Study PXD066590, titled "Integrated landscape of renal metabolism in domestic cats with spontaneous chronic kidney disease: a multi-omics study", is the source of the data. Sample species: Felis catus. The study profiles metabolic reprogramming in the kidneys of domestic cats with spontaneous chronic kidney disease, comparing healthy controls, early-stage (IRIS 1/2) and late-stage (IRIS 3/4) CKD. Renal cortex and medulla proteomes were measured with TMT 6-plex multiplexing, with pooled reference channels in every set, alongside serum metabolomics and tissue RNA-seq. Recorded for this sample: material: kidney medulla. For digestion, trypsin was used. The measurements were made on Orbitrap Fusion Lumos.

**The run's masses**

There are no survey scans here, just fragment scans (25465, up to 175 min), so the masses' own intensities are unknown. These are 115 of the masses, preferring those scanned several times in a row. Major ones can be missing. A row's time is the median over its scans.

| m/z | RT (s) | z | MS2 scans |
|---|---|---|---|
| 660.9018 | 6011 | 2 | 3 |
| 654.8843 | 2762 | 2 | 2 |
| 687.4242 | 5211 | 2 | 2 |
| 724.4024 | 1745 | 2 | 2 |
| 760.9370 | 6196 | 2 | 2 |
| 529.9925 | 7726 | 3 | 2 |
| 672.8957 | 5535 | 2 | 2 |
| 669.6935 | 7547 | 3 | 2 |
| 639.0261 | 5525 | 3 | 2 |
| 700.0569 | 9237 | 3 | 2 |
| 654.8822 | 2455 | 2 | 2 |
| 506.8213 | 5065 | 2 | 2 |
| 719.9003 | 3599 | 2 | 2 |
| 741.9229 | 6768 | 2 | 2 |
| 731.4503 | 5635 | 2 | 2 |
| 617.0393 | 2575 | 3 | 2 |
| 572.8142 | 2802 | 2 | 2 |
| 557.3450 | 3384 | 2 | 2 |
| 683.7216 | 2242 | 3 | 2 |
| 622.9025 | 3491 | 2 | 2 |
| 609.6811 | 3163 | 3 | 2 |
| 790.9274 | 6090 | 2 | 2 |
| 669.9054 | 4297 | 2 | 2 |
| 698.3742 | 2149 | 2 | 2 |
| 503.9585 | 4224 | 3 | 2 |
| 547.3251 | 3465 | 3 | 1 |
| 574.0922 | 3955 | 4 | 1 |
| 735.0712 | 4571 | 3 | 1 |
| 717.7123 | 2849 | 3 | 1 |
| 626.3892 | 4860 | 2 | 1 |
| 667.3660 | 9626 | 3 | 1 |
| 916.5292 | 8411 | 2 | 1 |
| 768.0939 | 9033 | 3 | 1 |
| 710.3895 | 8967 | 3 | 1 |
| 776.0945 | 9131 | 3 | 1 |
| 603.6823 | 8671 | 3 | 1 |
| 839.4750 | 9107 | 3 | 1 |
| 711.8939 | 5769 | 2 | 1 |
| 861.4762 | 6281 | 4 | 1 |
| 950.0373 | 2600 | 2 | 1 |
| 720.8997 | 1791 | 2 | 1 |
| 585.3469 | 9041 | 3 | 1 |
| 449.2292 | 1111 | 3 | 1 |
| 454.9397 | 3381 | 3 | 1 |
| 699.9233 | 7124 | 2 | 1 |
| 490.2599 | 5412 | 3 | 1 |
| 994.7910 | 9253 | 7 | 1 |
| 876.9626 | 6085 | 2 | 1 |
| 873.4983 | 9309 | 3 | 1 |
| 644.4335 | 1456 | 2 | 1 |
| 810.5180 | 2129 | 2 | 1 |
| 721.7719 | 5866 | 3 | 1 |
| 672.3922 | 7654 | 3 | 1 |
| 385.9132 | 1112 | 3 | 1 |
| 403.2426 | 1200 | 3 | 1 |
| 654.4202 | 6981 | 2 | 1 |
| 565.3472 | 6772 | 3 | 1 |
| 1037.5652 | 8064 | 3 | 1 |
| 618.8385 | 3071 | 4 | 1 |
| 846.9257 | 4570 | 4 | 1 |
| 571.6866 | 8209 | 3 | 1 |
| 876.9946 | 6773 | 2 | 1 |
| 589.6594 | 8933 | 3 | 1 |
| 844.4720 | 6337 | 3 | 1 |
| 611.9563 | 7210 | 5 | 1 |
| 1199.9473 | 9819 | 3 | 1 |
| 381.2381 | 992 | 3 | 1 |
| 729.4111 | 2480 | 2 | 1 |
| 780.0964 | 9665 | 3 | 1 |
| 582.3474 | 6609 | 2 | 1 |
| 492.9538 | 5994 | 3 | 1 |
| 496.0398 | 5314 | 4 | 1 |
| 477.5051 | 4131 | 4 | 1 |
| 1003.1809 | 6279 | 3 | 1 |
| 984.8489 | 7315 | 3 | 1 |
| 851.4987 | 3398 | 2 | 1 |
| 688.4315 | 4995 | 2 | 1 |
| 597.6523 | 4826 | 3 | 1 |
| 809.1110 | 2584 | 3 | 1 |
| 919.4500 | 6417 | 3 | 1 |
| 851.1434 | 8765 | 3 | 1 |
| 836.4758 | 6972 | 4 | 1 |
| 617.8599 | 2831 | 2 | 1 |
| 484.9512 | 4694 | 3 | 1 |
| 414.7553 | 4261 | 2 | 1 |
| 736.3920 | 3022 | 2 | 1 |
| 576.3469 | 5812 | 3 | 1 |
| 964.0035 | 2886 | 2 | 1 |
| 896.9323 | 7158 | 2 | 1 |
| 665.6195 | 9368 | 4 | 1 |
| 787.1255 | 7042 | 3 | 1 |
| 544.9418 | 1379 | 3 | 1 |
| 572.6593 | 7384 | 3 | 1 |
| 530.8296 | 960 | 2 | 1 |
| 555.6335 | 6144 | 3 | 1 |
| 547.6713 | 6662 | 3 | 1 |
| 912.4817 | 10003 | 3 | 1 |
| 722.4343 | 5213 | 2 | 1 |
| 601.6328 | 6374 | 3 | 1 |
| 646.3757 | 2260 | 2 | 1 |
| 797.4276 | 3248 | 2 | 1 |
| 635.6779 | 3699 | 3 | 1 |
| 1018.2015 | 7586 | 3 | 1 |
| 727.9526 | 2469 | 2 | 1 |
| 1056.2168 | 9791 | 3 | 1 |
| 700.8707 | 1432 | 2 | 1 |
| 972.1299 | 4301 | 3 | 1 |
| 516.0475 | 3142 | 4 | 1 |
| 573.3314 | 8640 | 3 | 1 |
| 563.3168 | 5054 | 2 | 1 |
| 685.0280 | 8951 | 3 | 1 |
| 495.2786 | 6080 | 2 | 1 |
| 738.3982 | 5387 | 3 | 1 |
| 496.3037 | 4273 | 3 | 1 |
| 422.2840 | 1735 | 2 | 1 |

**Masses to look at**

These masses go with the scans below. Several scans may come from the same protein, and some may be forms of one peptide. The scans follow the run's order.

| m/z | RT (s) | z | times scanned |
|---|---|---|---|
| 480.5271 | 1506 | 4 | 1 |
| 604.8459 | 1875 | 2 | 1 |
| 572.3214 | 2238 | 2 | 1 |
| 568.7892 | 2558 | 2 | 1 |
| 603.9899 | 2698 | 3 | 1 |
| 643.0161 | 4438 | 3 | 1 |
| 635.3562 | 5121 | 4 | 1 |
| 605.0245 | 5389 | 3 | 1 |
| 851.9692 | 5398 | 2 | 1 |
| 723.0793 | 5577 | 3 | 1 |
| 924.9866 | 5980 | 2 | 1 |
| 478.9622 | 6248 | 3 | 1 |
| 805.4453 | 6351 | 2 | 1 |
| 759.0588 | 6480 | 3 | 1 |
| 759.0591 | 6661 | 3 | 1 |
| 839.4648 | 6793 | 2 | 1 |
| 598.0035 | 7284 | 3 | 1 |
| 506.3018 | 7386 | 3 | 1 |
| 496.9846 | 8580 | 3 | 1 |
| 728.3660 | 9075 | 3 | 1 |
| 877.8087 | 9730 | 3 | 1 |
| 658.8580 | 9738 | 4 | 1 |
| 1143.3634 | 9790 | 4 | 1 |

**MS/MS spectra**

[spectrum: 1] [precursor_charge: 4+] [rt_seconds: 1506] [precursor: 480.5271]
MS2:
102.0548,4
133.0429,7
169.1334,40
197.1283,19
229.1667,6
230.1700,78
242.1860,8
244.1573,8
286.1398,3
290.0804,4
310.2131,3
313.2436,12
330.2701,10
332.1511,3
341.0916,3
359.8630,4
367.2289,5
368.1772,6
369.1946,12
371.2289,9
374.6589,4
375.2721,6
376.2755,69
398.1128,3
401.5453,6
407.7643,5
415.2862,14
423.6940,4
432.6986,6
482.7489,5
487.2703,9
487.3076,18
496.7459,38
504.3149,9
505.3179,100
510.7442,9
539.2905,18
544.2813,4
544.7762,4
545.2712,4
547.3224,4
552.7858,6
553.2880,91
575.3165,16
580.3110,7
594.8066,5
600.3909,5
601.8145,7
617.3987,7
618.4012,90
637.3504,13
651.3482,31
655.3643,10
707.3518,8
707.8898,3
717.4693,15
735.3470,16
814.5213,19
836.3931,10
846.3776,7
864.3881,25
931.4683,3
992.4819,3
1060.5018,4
Assignments: y1 +K[+229.1629] at 376.28, y2 +E at 505.32, y3 +L at 618.40, y4 +V at 717.47, y5 +P at 814.52, y5²⁺ at 407.76, b6 at 992.48, b6²⁺ at 496.75, b7²⁺ +I at 553.29, b8²⁺ +P at 601.81, b9²⁺ +V at 651.35, b10²⁺ +L at 707.89, y2-H2O at 487.31, y2-H2O²⁺ at 244.16, y3-H2O at 600.39, b7-H2O²⁺ at 544.28, b7-NH3²⁺ at 544.78, int(PV-CO) at 169.13, int(PV) at 197.13, int(IPV) at 310.21, imm. E at 102.05, imm. C(cam) at 133.04, tag ion at 230.17
Candidate peptides:
1. [+229.1629]-EYPC[+57.0215]GRIPVLEK[+229.1629] (very strong, 99%)

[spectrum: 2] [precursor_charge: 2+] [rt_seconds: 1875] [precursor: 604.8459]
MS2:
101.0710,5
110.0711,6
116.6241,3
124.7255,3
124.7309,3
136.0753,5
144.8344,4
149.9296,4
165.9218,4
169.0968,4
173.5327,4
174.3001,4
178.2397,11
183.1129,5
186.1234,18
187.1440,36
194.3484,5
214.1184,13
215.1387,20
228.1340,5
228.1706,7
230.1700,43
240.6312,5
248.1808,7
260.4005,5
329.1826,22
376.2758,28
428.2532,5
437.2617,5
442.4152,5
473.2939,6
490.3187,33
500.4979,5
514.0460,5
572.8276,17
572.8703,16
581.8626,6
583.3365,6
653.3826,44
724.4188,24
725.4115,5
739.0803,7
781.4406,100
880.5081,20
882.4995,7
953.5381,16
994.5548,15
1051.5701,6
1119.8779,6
Assignments: y1 +K[+229.1629] at 376.28, y2 +N at 490.32, y3 +Y at 653.38, y4 +A at 724.42, y5 +G at 781.44, y6 +V at 880.51, y7 +N at 994.55, b2 +TL at 215.14, b3 +N at 329.18, b4 +V at 428.25, y2-NH3 at 473.29, a2 at 187.14, int(NV-CO) at 186.12, int(NV) at 214.12, int(LN) at 228.13, imm. Y at 136.08, tag ion at 230.17
Candidate peptides:
1. TLNVGAYNK[+229.1629] (very strong, 99%)

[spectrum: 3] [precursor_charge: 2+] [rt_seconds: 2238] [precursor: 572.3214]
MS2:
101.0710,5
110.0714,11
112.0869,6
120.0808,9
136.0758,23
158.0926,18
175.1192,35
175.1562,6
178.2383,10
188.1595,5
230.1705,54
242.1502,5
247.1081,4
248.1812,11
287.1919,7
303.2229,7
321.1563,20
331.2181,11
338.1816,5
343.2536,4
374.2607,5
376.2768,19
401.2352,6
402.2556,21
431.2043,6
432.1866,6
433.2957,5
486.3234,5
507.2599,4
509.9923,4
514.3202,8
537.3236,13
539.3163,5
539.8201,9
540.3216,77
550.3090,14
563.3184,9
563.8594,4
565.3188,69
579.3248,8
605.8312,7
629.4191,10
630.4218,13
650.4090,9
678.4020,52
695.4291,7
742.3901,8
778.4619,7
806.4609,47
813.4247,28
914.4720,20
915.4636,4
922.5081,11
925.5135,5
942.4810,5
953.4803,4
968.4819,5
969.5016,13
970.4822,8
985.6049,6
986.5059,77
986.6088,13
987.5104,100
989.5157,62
Assignments: y1 +R at 175.12, y2 +Y at 338.18, y4 +LQ at 579.32, y5 +Y at 742.39, y6 +A at 813.42, b1 +[+229.1629]-T at 331.22, b2 +A at 402.26, b3 +Y at 565.32, b4 +L at 678.40, b5 +Q at 806.46, y1-NH3 at 158.09, y2-NH3 at 321.16, a1 at 303.22, a2 at 374.26, a3 at 537.32, a4 at 650.41, a5 at 778.46, prec-H2O²⁺ at 563.32, imm. Q at 101.07, imm. R-NH3 at 112.09, imm. Y at 136.08, tag ion at 230.17
Candidate peptides:
1. [+229.1629]-TAYLQYR (very strong, 99%)

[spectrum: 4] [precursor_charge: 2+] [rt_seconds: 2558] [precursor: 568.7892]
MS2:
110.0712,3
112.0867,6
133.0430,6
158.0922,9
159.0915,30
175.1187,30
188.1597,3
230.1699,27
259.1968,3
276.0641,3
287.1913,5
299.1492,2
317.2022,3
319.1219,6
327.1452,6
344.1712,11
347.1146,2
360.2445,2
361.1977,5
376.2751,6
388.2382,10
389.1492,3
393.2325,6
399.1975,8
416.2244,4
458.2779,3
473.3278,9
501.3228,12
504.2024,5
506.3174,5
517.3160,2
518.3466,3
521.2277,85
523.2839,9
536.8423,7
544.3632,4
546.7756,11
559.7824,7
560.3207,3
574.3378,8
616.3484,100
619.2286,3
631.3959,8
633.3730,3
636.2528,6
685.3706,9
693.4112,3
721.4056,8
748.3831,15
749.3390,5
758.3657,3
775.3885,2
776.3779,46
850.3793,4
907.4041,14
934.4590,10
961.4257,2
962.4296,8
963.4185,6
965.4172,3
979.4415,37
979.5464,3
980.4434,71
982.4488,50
Assignments: y1 +R at 175.12, y2 +W at 361.20, y3 +C[+57.0215] at 521.23, y4 +D at 636.25, y5 +L at 749.34, y6 +T at 850.38, b1 +[+229.1629]-G at 287.19, b2 +T at 388.24, b3 +L at 501.32, b4 +D at 616.35, b5 +C[+57.0215] at 776.38, y1-NH3 at 158.09, y2-NH3 at 344.17, y3-NH3 at 504.20, y4-NH3 at 619.23, b5-H2O at 758.37, a1 at 259.20, a2 at 360.24, a3 at 473.33, a5 at 748.38, prec-H2O²⁺ at 559.78, int(DC[+57.0215]) at 276.06, int(C[+57.0215]W-CO) at 319.12, int(C[+57.0215]W) at 347.11, int(LDC[+57.0215]) at 389.15, imm. R-NH3 at 112.09, imm. C(cam) at 133.04, imm. W at 159.09, tag ion at 230.17
Candidate peptides:
1. [+229.1629]-GTLDC[+57.0215]WR (very strong, 99%)

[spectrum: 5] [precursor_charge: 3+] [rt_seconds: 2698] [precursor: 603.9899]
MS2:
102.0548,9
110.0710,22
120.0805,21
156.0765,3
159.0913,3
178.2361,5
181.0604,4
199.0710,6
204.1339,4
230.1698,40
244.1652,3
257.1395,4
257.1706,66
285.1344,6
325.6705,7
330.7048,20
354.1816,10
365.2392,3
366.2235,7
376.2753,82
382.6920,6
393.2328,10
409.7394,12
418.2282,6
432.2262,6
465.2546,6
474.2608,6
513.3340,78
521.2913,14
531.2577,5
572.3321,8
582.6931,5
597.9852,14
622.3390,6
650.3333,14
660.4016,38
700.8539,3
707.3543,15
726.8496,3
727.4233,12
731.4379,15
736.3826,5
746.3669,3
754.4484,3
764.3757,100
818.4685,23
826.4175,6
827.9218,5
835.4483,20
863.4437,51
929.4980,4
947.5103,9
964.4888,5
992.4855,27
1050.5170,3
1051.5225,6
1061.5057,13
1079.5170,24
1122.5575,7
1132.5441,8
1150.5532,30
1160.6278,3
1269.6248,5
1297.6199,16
Assignments: y1 +K[+229.1629] at 376.28, y2 +H at 513.33, y2²⁺ at 257.17, y3 +F at 660.40, y3²⁺ at 330.70, y4 +A at 731.44, y4²⁺ at 366.22, y5 +S at 818.47, y5²⁺ at 409.74, y6 +E at 947.51, y6²⁺ at 474.26, y9 +GGV at 1160.63, b1 +[+229.1629]-Y at 393.23, b2 +Q at 521.29, b3 +E at 650.33, b4 +G at 707.35, b5 +G at 764.38, b6 +V at 863.44, b7 +E at 992.49, b8 +S at 1079.52, b9 +A at 1150.55, b10 +F at 1297.62, y6-H2O at 929.50, y6-H2O²⁺ at 465.25, y11-NH3²⁺ at 700.85, b5-H2O at 746.37, b8-H2O at 1061.51, b9-H2O at 1132.54, a1 at 365.24, a3 at 622.34, a5 at 736.38, a6 at 835.45, a7 at 964.49, a8 at 1051.52, a9 at 1122.56, a10 at 1269.62, prec-H2O³⁺ at 597.99, int(FH-CO) at 257.14, int(FH) at 285.13, imm. E at 102.05, imm. H at 110.07, imm. F at 120.08, tag ion at 230.17
Candidate peptides:
1. [+229.1629]-YQEGGVESAFHK[+229.1629] (very strong, 99%)

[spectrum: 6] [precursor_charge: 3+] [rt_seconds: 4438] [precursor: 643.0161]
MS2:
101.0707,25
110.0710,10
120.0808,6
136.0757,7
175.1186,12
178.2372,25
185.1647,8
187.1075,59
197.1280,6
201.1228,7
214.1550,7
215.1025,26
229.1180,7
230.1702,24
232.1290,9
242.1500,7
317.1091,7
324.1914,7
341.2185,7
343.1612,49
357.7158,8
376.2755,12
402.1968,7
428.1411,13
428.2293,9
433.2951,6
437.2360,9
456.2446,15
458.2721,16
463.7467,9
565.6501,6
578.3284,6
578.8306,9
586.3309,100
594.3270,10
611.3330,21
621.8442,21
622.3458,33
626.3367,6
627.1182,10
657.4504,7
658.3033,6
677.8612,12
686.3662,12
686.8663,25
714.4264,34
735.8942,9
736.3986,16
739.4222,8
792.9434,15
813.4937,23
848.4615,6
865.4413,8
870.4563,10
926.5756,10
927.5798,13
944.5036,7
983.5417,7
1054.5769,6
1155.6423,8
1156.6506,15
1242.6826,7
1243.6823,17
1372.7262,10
Assignments: y1 +R at 175.12, y6 at 626.34, y7 +L at 739.42, y8 +M at 870.46, y9 +L at 983.54, y10 +A at 1054.58, y11 +T at 1155.64, y11²⁺ at 578.33, b8 at 944.50, b12 at 1372.73, b15²⁺ +VSH at 848.46, imm. Q at 101.07, imm. H at 110.07, tag ion at 230.17
Candidate peptides:
1. [+229.1629]-ASQAGQTALMLAVSHGR (strong, 90%)

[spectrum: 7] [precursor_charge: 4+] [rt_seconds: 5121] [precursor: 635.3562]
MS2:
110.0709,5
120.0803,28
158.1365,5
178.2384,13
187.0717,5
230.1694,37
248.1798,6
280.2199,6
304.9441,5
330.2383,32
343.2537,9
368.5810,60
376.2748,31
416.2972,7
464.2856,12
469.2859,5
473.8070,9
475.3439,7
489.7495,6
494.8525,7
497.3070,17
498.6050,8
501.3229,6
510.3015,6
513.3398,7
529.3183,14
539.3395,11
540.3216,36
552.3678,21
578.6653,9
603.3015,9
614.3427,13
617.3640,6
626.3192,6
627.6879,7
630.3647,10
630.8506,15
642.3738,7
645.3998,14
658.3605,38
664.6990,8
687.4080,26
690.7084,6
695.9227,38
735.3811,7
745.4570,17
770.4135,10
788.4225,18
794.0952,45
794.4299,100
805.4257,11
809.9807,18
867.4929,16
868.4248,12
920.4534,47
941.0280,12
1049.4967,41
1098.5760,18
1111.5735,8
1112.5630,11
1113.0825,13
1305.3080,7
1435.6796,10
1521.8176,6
Assignments: y1 +K[+229.1629] at 376.27, y2 +V at 475.34, y4²⁺ +RK[+229.1629] at 494.85, y4³⁺ at 330.24, y5²⁺ +D at 552.37, y5³⁺ at 368.58, y7²⁺ +AD at 645.40, y8²⁺ +T at 695.92, y8³⁺ at 464.29, y9²⁺ +V at 745.46, y9³⁺ at 497.31, y10²⁺ +E at 809.98, y10³⁺ at 540.32, y11²⁺ +D at 867.49, y11³⁺ at 578.67, y12²⁺ +F at 941.03, y12³⁺ at 627.69, y15²⁺ +GEE at 1098.58, b1 +[+229.1629]-L at 343.25, b3 +GE at 529.32, b4 +E at 658.36, b5 +F at 805.43, b6 +D at 920.45, b7 +E at 1049.50, b11 at 1435.68, y8-NH3²⁺ at 687.41, a3 at 501.32, a4 at 630.36, prec-H2O⁴⁺ at 630.85, int(GE) at 187.07, imm. F at 120.08, tag ion at 230.17
Candidate peptides:
1. [+229.1629]-LGEEFDEVTADDRK[+229.1629]VK[+229.1629] (very strong, 99%)

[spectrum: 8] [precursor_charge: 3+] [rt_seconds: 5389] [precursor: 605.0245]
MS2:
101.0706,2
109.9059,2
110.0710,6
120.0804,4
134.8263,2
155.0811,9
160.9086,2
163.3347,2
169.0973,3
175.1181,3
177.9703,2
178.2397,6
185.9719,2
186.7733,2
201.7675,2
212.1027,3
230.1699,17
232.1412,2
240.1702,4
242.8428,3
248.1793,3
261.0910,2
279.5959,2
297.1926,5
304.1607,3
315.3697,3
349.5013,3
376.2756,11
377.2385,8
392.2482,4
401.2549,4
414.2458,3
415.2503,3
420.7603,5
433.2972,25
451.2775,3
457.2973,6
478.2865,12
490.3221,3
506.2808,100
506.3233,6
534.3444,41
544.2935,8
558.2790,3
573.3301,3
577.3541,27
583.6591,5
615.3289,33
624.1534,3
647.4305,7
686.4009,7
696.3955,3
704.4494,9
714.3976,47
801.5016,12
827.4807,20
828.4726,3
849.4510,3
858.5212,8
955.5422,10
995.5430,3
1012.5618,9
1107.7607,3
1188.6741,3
Assignments: y1 +K[+229.1629] at 376.28, y2 +G at 433.30, y3 +T at 534.34, y4 +L at 647.43, y5 +G at 704.45, y6 +P at 801.50, y6²⁺ at 401.25, y7 +G at 858.52, b2 +[+229.1629]-NA at 415.25, b3 +E at 544.29, b4 +A at 615.33, b5 +V at 714.40, b6 +L at 827.48, b7 +Q at 955.54, b8 +G at 1012.56, y6-H2O²⁺ at 392.25, y7-H2O²⁺ at 420.76, b8-NH3 at 995.54, a5 at 686.40, int(GP) at 155.08, int(GPG) at 212.10, imm. Q at 101.07, tag ion at 230.17
Candidate peptides:
1. [+229.1629]-NAEAVLQGPGLTGK[+229.1629] (very strong, 99%)

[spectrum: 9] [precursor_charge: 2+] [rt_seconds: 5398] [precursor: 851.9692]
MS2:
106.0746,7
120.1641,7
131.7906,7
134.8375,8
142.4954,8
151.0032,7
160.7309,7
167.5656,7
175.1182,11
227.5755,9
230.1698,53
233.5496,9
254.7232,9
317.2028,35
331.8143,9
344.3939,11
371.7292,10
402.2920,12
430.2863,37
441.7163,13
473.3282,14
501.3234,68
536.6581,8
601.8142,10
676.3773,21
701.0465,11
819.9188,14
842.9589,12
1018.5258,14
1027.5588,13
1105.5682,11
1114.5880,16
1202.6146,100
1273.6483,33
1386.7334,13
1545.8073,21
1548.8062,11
Assignments: y1 +R at 175.12, y6 at 676.38, y10 at 1018.53, y11 +S at 1105.57, y12 +P at 1202.61, y12²⁺ at 601.81, y13 +A at 1273.65, y14 +L at 1386.73, b1 +[+229.1629]-S at 317.20, b2 +L at 430.29, b3 +A at 501.32, b9 at 1027.56, b10 +S at 1114.59, a2 at 402.29, a3 at 473.33, prec-H2O²⁺ at 842.96, tag ion at 230.17
Candidate peptides:
1. [+229.1629]-SLAPSGGVESPAVFR (very strong, 99%)

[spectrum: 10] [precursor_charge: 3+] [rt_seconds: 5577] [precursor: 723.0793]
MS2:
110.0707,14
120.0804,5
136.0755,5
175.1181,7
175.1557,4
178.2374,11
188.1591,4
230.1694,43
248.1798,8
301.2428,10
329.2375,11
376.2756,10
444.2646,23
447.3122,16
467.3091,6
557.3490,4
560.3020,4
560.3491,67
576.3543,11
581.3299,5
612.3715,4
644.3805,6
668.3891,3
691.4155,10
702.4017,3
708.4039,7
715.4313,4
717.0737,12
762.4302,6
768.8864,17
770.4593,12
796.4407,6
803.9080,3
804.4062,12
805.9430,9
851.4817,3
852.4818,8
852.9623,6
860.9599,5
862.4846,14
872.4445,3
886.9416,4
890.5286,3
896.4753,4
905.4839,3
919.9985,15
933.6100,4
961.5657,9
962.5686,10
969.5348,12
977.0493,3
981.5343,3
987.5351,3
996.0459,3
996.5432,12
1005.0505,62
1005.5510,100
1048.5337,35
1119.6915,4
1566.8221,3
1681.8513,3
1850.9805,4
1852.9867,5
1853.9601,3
Assignments: y1 +K[+229.1629] at 376.28, y2 +A at 447.31, y3 +E at 576.35, y4 +K[+229.1629] at 933.61, y4²⁺ at 467.31, y5 +W at 1119.69, y5²⁺ at 560.35, y7²⁺ +TD at 668.39, y9²⁺ +TS at 762.43, y10²⁺ +S at 805.94, y11²⁺ +L at 862.48, y12²⁺ +D at 920.00, b1 +[+229.1629]-V at 329.24, b2 +D at 444.26, b3 +L at 557.35, b4 +S at 644.38, b8 at 1048.53, b10²⁺ +WK[+229.1629] at 796.44, b11²⁺ +E at 860.96, b12²⁺ +A at 896.48, a1 at 301.24, prec-H2O³⁺ at 717.07, tag ion at 230.17
Candidate peptides:
1. [+229.1629]-VDLSTSTDWK[+229.1629]EAK[+229.1629] (very strong, 99%)

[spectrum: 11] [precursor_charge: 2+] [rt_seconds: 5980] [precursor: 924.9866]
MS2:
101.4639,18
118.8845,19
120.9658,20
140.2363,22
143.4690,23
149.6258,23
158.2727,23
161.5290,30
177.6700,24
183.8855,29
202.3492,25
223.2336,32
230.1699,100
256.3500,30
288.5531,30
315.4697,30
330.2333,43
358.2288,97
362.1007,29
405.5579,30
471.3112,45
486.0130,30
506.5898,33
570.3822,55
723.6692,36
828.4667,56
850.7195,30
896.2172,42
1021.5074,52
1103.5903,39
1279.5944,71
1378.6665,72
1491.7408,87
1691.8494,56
Assignments: y10 at 1021.51, y12 +EE at 1279.59, y13 +V at 1378.67, y14 +L at 1491.74, b1 +[+229.1629]-Q at 358.23, b2 +L at 471.31, b3 +V at 570.38, b5 +EE at 828.47, b7 +FQ at 1103.59, a1 at 330.23, tag ion at 230.17
Candidate peptides:
1. [+229.1629]-QLVEEFQTAGGVGER (strong, 90%)

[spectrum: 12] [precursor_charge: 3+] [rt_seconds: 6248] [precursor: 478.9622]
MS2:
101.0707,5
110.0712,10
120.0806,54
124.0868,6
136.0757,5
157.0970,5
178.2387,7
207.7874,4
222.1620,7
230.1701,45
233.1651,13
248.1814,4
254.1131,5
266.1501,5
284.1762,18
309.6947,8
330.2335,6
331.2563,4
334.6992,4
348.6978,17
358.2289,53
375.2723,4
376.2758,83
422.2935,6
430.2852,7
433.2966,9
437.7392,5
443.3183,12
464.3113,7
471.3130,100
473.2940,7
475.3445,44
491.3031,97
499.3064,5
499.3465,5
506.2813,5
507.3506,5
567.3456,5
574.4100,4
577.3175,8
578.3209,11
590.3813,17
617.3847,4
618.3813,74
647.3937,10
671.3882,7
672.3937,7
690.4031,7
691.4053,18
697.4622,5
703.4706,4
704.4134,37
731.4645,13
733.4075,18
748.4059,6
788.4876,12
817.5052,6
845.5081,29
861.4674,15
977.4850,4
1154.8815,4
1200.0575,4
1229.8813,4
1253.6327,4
Assignments: y1 +K[+229.1629] at 376.28, y2 +D at 491.30, y4 +GV at 647.39, y5 +G at 704.41, y6 +L at 817.51, b1 +[+229.1629]-Q at 358.23, b2 +I at 471.31, b3 +F at 618.38, b4 +L at 731.46, b5 +G at 788.49, b6 +G at 845.51, y2-H2O at 473.29, a1 at 330.23, a2 at 443.32, a4 at 703.47, int(GV) at 157.10, imm. Q at 101.07, imm. F at 120.08, tag ion at 230.17
Candidate peptides:
1. [+229.1629]-QIFLGGVDK[+229.1629] (very strong, 99%)

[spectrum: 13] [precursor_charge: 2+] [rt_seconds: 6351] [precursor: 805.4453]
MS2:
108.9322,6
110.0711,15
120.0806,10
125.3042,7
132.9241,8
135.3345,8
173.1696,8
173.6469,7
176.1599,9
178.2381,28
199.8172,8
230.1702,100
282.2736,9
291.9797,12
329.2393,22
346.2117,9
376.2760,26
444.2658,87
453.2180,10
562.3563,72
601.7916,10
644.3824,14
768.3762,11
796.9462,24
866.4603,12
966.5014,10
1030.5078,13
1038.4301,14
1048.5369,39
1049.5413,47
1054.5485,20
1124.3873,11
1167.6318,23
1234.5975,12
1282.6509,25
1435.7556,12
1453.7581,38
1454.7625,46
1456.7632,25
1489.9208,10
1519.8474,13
Relative to scan 10, the neutral mass is about 557.34 Da lighter. Recurring here: that scan's b1, b2, b4, b8 and y1. Moved by the same mass: that scan's y5 to 562.36 (y2 here).
Assignments: y1 +K[+229.1629] at 376.28, y2 +W at 562.36, y6 at 966.50, b1 +[+229.1629]-V at 329.24, b2 +D at 444.27, b4 +LS at 644.38, b8 at 1048.54, tag ion at 230.17, b8 M+1 at 1049.54
Candidate peptides:
1. [+229.1629]-VDLSTSTDWK[+229.1629] (very strong, 99%)

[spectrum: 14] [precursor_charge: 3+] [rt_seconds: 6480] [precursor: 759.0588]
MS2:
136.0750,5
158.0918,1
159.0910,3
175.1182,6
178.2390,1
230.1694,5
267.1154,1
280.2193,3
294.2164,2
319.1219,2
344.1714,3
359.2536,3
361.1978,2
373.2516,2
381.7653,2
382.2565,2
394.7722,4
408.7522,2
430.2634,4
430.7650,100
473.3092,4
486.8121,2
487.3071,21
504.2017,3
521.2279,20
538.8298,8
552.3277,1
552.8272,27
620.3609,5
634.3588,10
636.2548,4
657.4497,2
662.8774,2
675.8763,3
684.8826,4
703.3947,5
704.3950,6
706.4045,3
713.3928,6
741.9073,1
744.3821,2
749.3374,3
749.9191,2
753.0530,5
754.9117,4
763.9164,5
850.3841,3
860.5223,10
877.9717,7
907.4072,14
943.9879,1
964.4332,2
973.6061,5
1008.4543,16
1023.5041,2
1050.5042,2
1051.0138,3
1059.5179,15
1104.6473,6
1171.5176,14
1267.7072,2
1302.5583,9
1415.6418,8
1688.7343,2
Relative to scan 4, the neutral mass is about 1138.59 Da heavier. The peaks in common include that scan's y1, y2, y3, y4, y5 and y6.
Assignments: y1 +R at 175.12, y2 +W at 361.20, y3 +C[+57.0215] at 521.23, y4 +D at 636.25, y5 +L at 749.34, y6 +T at 850.38, y7 +G at 907.41, y8 +T at 1008.45, y9 +Y at 1171.52, y10 +M at 1302.56, y11 +I at 1415.64, y14 +GTD at 1688.73, b1²⁺ +[+229.1629]-K[+229.1629] at 294.22, b3²⁺ +GT at 373.25, b4 +D at 860.52, b4²⁺ at 430.77, b5 +I at 973.61, b5²⁺ at 487.31, b6 +M at 1104.65, b6²⁺ at 552.83, b7 +Y at 1267.71, b7²⁺ at 634.36, b8²⁺ +T at 684.88, b9²⁺ +G at 713.39, b10²⁺ +T at 763.92, b12²⁺ +LD at 877.97, y1-NH3 at 158.09, y2-NH3 at 344.17, y3-NH3 at 504.20, b8-H2O²⁺ at 675.88, b10-H2O²⁺ at 754.91, prec-H2O³⁺ at 753.05, imm. Y at 136.08, imm. W at 159.09, tag ion at 230.17
Candidate peptides:
1. [+229.1629]-K[+229.1629]GTDIMYTGTLDC[+57.0215]WR (very strong, 99%)

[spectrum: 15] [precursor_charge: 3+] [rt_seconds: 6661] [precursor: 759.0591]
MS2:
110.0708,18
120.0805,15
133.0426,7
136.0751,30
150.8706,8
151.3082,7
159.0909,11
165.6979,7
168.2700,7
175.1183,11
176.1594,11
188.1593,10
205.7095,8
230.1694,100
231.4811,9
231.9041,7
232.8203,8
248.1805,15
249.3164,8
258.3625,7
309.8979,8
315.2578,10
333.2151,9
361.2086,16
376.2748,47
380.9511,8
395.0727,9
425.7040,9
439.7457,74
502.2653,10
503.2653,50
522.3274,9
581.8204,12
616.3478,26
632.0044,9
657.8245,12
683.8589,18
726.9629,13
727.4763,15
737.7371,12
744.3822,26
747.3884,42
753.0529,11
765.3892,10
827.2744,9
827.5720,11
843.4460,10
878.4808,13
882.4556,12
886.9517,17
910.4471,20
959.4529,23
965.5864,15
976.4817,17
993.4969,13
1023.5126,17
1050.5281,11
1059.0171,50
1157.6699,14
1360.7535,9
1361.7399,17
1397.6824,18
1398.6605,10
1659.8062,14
Assignments: y1 +K[+229.1629] at 376.27, y4 +C[+57.0215]WR at 878.48, y4²⁺ at 439.75, y11 at 1659.81, y12²⁺ +I at 886.95, b3 +[+229.1629]-GTD at 503.27, b4 +I at 616.35, b5 +M at 747.39, b6 +Y at 910.45, b11 at 1397.68, y5-NH3 at 976.48, a6 at 882.46, prec-H2O³⁺ at 753.05, imm. C(cam) at 133.04, imm. Y at 136.08, imm. W at 159.09, tag ion at 230.17
Candidate peptides:
1. [+229.1629]-GTDIMYTGTLDC[+57.0215]WRK[+229.1629] (strong, 90%)

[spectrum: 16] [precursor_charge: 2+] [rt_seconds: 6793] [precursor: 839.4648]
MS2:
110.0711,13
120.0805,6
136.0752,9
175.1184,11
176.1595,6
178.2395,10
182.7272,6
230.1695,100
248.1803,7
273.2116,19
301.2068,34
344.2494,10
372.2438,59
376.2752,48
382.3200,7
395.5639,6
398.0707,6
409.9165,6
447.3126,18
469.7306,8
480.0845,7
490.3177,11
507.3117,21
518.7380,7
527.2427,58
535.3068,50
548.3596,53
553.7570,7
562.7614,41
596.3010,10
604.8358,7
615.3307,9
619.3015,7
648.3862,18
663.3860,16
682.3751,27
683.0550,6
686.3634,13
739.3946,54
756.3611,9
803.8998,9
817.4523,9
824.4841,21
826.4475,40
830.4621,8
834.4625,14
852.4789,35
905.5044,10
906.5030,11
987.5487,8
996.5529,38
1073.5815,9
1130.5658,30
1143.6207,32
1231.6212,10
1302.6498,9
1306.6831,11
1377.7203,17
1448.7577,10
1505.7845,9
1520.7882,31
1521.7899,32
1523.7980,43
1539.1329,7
Assignments: y1 +K[+229.1629] at 376.28, y2 +A at 447.31, y3 +T at 548.36, y4 +D at 663.39, y5 +Y at 826.45, y7 +GI at 996.55, y8 +F at 1143.62, y9 +Y at 1306.68, y10 +A at 1377.72, b1 +[+229.1629]-A at 301.21, b2 +A at 372.24, b3 +Y at 535.31, b4 +F at 682.38, b5 +G at 739.39, b6 +I at 852.48, b8 +YD at 1130.57, b9 +T at 1231.62, b10 +A at 1302.65, b6-H2O at 834.46, a1 at 273.21, a2 at 344.25, a3 at 507.31, a6 at 824.48, prec-H2O²⁺ at 830.46, imm. F at 120.08, imm. Y at 136.08, tag ion at 230.17
Candidate peptides:
1. [+229.1629]-AAYFGIYDTAK[+229.1629] (very strong, 99%)

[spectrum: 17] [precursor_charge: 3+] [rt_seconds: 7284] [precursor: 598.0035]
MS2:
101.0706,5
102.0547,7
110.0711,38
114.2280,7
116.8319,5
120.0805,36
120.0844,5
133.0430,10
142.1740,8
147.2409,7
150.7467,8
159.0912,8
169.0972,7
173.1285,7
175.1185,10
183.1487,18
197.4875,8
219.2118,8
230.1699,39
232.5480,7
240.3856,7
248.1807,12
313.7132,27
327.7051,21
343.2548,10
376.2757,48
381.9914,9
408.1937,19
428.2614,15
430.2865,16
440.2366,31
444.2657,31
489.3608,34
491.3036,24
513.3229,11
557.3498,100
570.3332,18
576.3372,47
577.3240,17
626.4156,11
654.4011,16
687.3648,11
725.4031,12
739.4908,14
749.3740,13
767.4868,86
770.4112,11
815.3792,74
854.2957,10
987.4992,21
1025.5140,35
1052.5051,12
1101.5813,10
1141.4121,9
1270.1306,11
Assignments: y1 +R at 175.12, y3 +HQ at 440.24, y6 +PYD at 815.38, y6²⁺ at 408.19, y8 +PI at 1025.51, b2 +[+229.1629]-VD at 444.27, b3 +I at 557.35, b4 +P at 654.40, b5 +L at 767.49, a5 at 739.49, imm. Q at 101.07, imm. H at 110.07, tag ion at 230.17
Candidate peptides:
1. [+229.1629]-VDIPLPIPYDHQR (very strong, 99%)

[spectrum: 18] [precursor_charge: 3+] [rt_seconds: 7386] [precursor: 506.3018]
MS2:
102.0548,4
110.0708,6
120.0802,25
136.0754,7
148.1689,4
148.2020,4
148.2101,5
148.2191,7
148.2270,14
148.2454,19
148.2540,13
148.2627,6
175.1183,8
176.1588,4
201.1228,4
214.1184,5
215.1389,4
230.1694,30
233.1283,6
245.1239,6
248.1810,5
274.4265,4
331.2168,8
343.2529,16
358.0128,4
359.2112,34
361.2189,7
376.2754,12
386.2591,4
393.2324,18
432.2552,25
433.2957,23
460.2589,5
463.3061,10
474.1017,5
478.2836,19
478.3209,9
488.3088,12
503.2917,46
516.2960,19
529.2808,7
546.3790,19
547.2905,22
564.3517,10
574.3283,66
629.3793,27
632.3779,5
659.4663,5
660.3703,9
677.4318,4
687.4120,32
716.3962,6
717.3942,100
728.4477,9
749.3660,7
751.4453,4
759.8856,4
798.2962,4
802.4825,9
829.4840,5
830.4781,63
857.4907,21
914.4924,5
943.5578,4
Assignments: y1 +R at 175.12, y3 +VS at 361.22, y4 +A at 432.26, y5 +A at 503.29, y6 +A at 574.33, y7 +L at 687.41, b1 +[+229.1629]-E at 359.21, b2 +T at 460.26, b3 +S at 547.29, b4 +I at 660.37, b5 +G at 717.39, b6 +I at 830.48, b7 +L at 943.56, y2-NH3 at 245.12, b3-H2O at 529.28, a1 at 331.22, a4 at 632.38, a6 at 802.48, int(SI) at 201.12, int(AAA) at 214.12, imm. E at 102.05, tag ion at 230.17
Candidate peptides:
1. [+229.1629]-ETSIGILAAAVSR (very strong, 99%)

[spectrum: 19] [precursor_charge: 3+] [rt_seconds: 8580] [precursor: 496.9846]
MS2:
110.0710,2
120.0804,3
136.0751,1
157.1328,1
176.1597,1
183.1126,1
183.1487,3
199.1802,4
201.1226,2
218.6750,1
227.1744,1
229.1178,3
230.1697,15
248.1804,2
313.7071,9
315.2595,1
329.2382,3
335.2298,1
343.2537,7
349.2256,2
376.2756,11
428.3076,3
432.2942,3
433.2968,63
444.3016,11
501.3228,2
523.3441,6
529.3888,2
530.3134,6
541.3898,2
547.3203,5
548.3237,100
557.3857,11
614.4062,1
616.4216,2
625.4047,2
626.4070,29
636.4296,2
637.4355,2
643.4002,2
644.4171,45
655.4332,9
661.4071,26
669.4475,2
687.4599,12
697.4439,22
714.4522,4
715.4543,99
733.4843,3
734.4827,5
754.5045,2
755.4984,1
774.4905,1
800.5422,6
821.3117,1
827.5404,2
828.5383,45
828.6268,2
Assignments: y1 +K[+229.1629] at 376.28, y2 +G at 433.30, y3 +D at 548.32, y4 +L at 661.41, y5 +L at 774.49, b1 +[+229.1629]-L at 343.25, b2 +T at 444.30, b3 +L at 557.39, b4 +S at 644.42, b5 +A at 715.45, b6 +L at 828.54, y3-H2O at 530.31, y4-H2O at 643.40, b4-H2O at 626.41, b5-H2O at 697.44, a1 at 315.26, a3 at 529.39, a4 at 616.42, a5 at 687.46, a6 at 800.54, int(LS-H2O) at 183.11, int(LL-CO) at 199.18, int(LS) at 201.12, int(LL) at 227.17, int(LD) at 229.12, tag ion at 230.17
Candidate peptides:
1. [+229.1629]-LTLSALLDGK[+229.1629] (moderate, 70%)
2. [+229.1629]-LTLSALIDGK[+229.1629] (very weak, 30%)
Mass alone cannot separate the I and L versions.

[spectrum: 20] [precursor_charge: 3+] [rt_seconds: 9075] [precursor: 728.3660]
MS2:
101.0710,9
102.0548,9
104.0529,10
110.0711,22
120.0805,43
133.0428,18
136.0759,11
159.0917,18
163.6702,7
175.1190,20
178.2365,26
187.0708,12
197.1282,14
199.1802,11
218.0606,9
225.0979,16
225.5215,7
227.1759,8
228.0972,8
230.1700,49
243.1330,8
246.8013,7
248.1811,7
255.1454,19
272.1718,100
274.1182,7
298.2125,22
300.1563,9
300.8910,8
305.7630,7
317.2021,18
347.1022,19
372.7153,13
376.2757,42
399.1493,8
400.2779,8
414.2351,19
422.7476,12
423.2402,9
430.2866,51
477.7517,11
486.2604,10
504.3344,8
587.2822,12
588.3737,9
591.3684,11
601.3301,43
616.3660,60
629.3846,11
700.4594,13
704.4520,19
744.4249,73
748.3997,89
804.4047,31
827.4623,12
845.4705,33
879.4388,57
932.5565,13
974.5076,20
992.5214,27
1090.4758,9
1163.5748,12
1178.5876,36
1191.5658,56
Assignments: y1 +R at 175.12, y2 +P at 272.17, y5 +SLE at 601.33, y6 +F at 748.40, y7 +M at 879.44, y8 +L at 992.52, y10 +GE at 1178.59, b1 +[+229.1629]-S at 317.20, b2 +L at 430.29, b3 +W at 616.37, b4 +Q at 744.42, b5 +T at 845.47, b8 +C[+57.0215]GE at 1191.57, y2-NH3 at 255.15, y8-H2O at 974.51, b5-H2O at 827.46, a3 at 588.37, a8 at 1163.57, int(GE) at 187.07, int(C[+57.0215]G) at 218.06, int(EL) at 243.13, int(GEL) at 300.16, int(C[+57.0215]GE) at 347.10, imm. Q at 101.07, imm. E at 102.05, imm. M at 104.05, imm. F at 120.08, imm. C(cam) at 133.04, imm. W at 159.09, tag ion at 230.17
Candidate peptides:
1. [+229.1629]-SLWQTC[+57.0215]GELMFSLEPR (very strong, 99%)

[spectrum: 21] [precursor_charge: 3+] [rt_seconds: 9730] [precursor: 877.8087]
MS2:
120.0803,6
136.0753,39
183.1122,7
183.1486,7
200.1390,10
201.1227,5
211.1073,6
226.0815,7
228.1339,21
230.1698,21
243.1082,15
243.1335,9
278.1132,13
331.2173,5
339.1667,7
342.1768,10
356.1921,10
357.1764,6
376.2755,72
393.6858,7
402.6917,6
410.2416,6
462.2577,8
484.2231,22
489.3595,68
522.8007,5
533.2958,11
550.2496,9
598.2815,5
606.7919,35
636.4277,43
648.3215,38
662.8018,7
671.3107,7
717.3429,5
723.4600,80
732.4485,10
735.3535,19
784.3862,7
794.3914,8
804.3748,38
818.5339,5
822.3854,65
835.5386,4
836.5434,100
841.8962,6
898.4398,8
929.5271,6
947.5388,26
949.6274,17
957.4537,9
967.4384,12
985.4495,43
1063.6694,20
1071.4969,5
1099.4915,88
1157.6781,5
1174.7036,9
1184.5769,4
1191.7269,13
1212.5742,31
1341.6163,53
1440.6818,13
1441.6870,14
Assignments: y1 +K[+229.1629] at 376.28, y2 +L at 489.36, y3 +F at 636.43, y4 +S at 723.46, y5 +L at 836.54, y6 +I at 949.63, y7 +N at 1063.67, y8 +Q at 1191.73, b1 +[+229.1629]-T at 331.22, b2 +M at 462.26, b3 +A at 533.30, b4 +D at 648.32, b5 +S at 735.35, b6 +S at 822.39, b7 +Y at 985.45, b8 +N at 1099.49, b9 +L at 1212.57, b10 +E at 1341.62, b11 +V at 1440.68, y5-H2O at 818.53, y8-NH3 at 1174.70, b5-H2O at 717.34, b6-H2O at 804.37, b7-H2O at 967.44, a6 at 794.39, a7 at 957.45, a8 at 1071.50, a9 at 1184.58, int(LS-H2O) at 183.11, int(NL-CO) at 200.14, int(LS) at 201.12, int(NL) at 228.13, int(QN) at 243.11, int(LE) at 243.13, int(YN) at 278.11, int(NLE-H2O) at 339.17, int(VQN) at 342.18, int(QNI) at 356.19, int(NLE) at 357.18, imm. F at 120.08, imm. Y at 136.08, tag ion at 230.17, b11 M+1 at 1441.69
Candidate peptides:
1. [+229.1629]-TMADSSYNLEVQNILSFLK[+229.1629] (very strong, 99%)

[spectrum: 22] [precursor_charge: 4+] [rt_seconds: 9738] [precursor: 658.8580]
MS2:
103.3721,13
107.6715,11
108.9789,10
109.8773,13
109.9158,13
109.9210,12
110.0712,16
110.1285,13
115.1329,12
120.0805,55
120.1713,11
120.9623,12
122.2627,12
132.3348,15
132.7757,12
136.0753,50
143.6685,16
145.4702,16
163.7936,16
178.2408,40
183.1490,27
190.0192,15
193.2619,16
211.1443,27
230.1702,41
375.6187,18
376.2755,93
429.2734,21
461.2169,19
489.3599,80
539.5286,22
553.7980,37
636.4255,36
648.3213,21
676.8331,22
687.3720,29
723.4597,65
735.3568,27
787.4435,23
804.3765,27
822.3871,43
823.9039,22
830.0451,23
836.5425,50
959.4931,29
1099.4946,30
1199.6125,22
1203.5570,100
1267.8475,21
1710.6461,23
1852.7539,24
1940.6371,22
Assignments: y1 +K[+229.1629] at 376.28, y2 +L at 489.36, y3 +F at 636.43, y4 +S at 723.46, y5 +L at 836.54, b4 at 648.32, b5 +S at 735.36, b6 +S at 822.39, b8 +YN at 1099.49, b6-H2O at 804.38, imm. F at 120.08, imm. Y at 136.08, tag ion at 230.17
Candidate peptides:
1. [+229.1629]-TMADSSYNLEVQNILSFLK[+229.1629] isolated at M+1 (very strong, 98%)

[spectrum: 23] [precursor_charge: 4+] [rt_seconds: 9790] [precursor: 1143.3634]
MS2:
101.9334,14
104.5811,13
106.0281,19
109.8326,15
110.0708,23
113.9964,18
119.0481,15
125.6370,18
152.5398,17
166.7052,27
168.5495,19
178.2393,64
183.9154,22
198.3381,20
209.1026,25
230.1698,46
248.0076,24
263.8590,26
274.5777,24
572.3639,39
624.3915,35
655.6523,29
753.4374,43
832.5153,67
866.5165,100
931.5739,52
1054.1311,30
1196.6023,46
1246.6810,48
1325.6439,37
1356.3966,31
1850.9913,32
Assignments: y3 +FTK[+229.1629] at 624.39, y4 +E at 753.44, y5 +I at 866.52, b3 +[+229.1629]-TLQ at 572.36, b5 +FI at 832.52, b6 +V at 931.57, b9 +AED at 1246.68, imm. H at 110.07, tag ion at 230.17
Candidate peptides:
1. [+229.1629]-TLQFIVAEDGSC[+57.0215]GLVYEHAAAEGPPIIALVDHVIEFTK[+229.1629] isolated at M+2 (weak, 60%)
2. something unlisted (weak, 40%)

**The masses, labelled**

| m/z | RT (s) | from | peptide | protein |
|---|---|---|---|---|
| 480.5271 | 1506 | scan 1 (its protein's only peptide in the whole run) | [+229.1629]-EYPC[+57.0215]GRIPVLEK[+229.1629] | Coagulation factor VII (A0ABI7Z6F5) (rests on one peptide) |
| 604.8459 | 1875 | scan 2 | TLNVGAYNK[+229.1629] | PPT1 |
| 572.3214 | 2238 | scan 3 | [+229.1629]-TAYLQYR | CRAT |
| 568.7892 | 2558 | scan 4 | [+229.1629]-GTLDC[+57.0215]WR | SLC25A4 |
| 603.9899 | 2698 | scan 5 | [+229.1629]-YQEGGVESAFHK[+229.1629] | CAPG |
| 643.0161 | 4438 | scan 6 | [+229.1629]-ASQAGQTALMLAVSHGR | KANK2 |
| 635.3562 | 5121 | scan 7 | [+229.1629]-LGEEFDEVTADDRK[+229.1629]VK[+229.1629] | FABP4 |
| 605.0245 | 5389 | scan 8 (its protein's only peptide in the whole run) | [+229.1629]-NAEAVLQGPGLTGK[+229.1629] | FLII (rests on one peptide) |
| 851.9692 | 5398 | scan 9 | [+229.1629]-SLAPSGGVESPAVFR | KANK2 |
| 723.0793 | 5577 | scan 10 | [+229.1629]-VDLSTSTDWK[+229.1629]EAK[+229.1629] | MACROD1 |
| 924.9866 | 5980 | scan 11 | [+229.1629]-QLVEEFQTAGGVGER | CRAT |
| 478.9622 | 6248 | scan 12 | [+229.1629]-QIFLGGVDK[+229.1629] | SLC25A4 |
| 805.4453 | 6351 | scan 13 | [+229.1629]-VDLSTSTDWK[+229.1629] | MACROD1 |
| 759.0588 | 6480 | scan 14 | [+229.1629]-K[+229.1629]GTDIMYTGTLDC[+57.0215]WR | SLC25A4 |
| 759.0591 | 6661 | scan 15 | [+229.1629]-GTDIMYTGTLDC[+57.0215]WRK[+229.1629] | SLC25A4 |
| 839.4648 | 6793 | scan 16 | [+229.1629]-AAYFGIYDTAK[+229.1629] | SLC25A4 |
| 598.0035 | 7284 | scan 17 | [+229.1629]-VDIPLPIPYDHQR | PDGFRB |
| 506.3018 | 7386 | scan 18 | [+229.1629]-ETSIGILAAAVSR | PM20D1 |
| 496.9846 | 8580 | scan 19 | [+229.1629]-LTLSALLDGK[+229.1629] (I or L uncertain) | VDAC2 |
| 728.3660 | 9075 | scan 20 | [+229.1629]-SLWQTC[+57.0215]GELMFSLEPR | P3H1 |
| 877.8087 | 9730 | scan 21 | [+229.1629]-TMADSSYNLEVQNILSFLK[+229.1629] | FERMT2 |
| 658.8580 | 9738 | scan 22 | [+229.1629]-TMADSSYNLEVQNILSFLK[+229.1629] isolated at M+1 | FERMT2 |
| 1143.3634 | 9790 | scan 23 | [+229.1629]-TLQFIVAEDGSC[+57.0215]GLVYEHAAAEGPPIIALVDHVIEFTK[+229.1629] isolated at M+2 (uncertain) | CRAT, if the peptide is right |

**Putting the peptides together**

- Scans 3 and 11: 2 peptides of Choline/carnitine acyltransferase domain-containing protein (CRAT, A0ABI7XV32). These scans cover residues 68-82 and 105-111 of its 626 residues. Scan 23 may belong here too.
- Scans 4, 12, 14, 15 and 16: 5 peptides of ADP/ATP translocase (SLC25A4, A0ABI7VVB8). These scans cover residues 97-105, 189-199 and 245-260 of its 305 residues.
- Scans 6 and 9: 2 peptides of KN motif and ankyrin repeat domain-containing protein 2 (KANK2, A0ABI7YVR2). These scans cover residues 366-380 and 735-751 of its 860 residues.
- Scans 10 and 13: 2 peptides of Macro domain-containing protein (MACROD1, A0ABI8AKX7). These scans cover residues 89-101 of its 338 residues.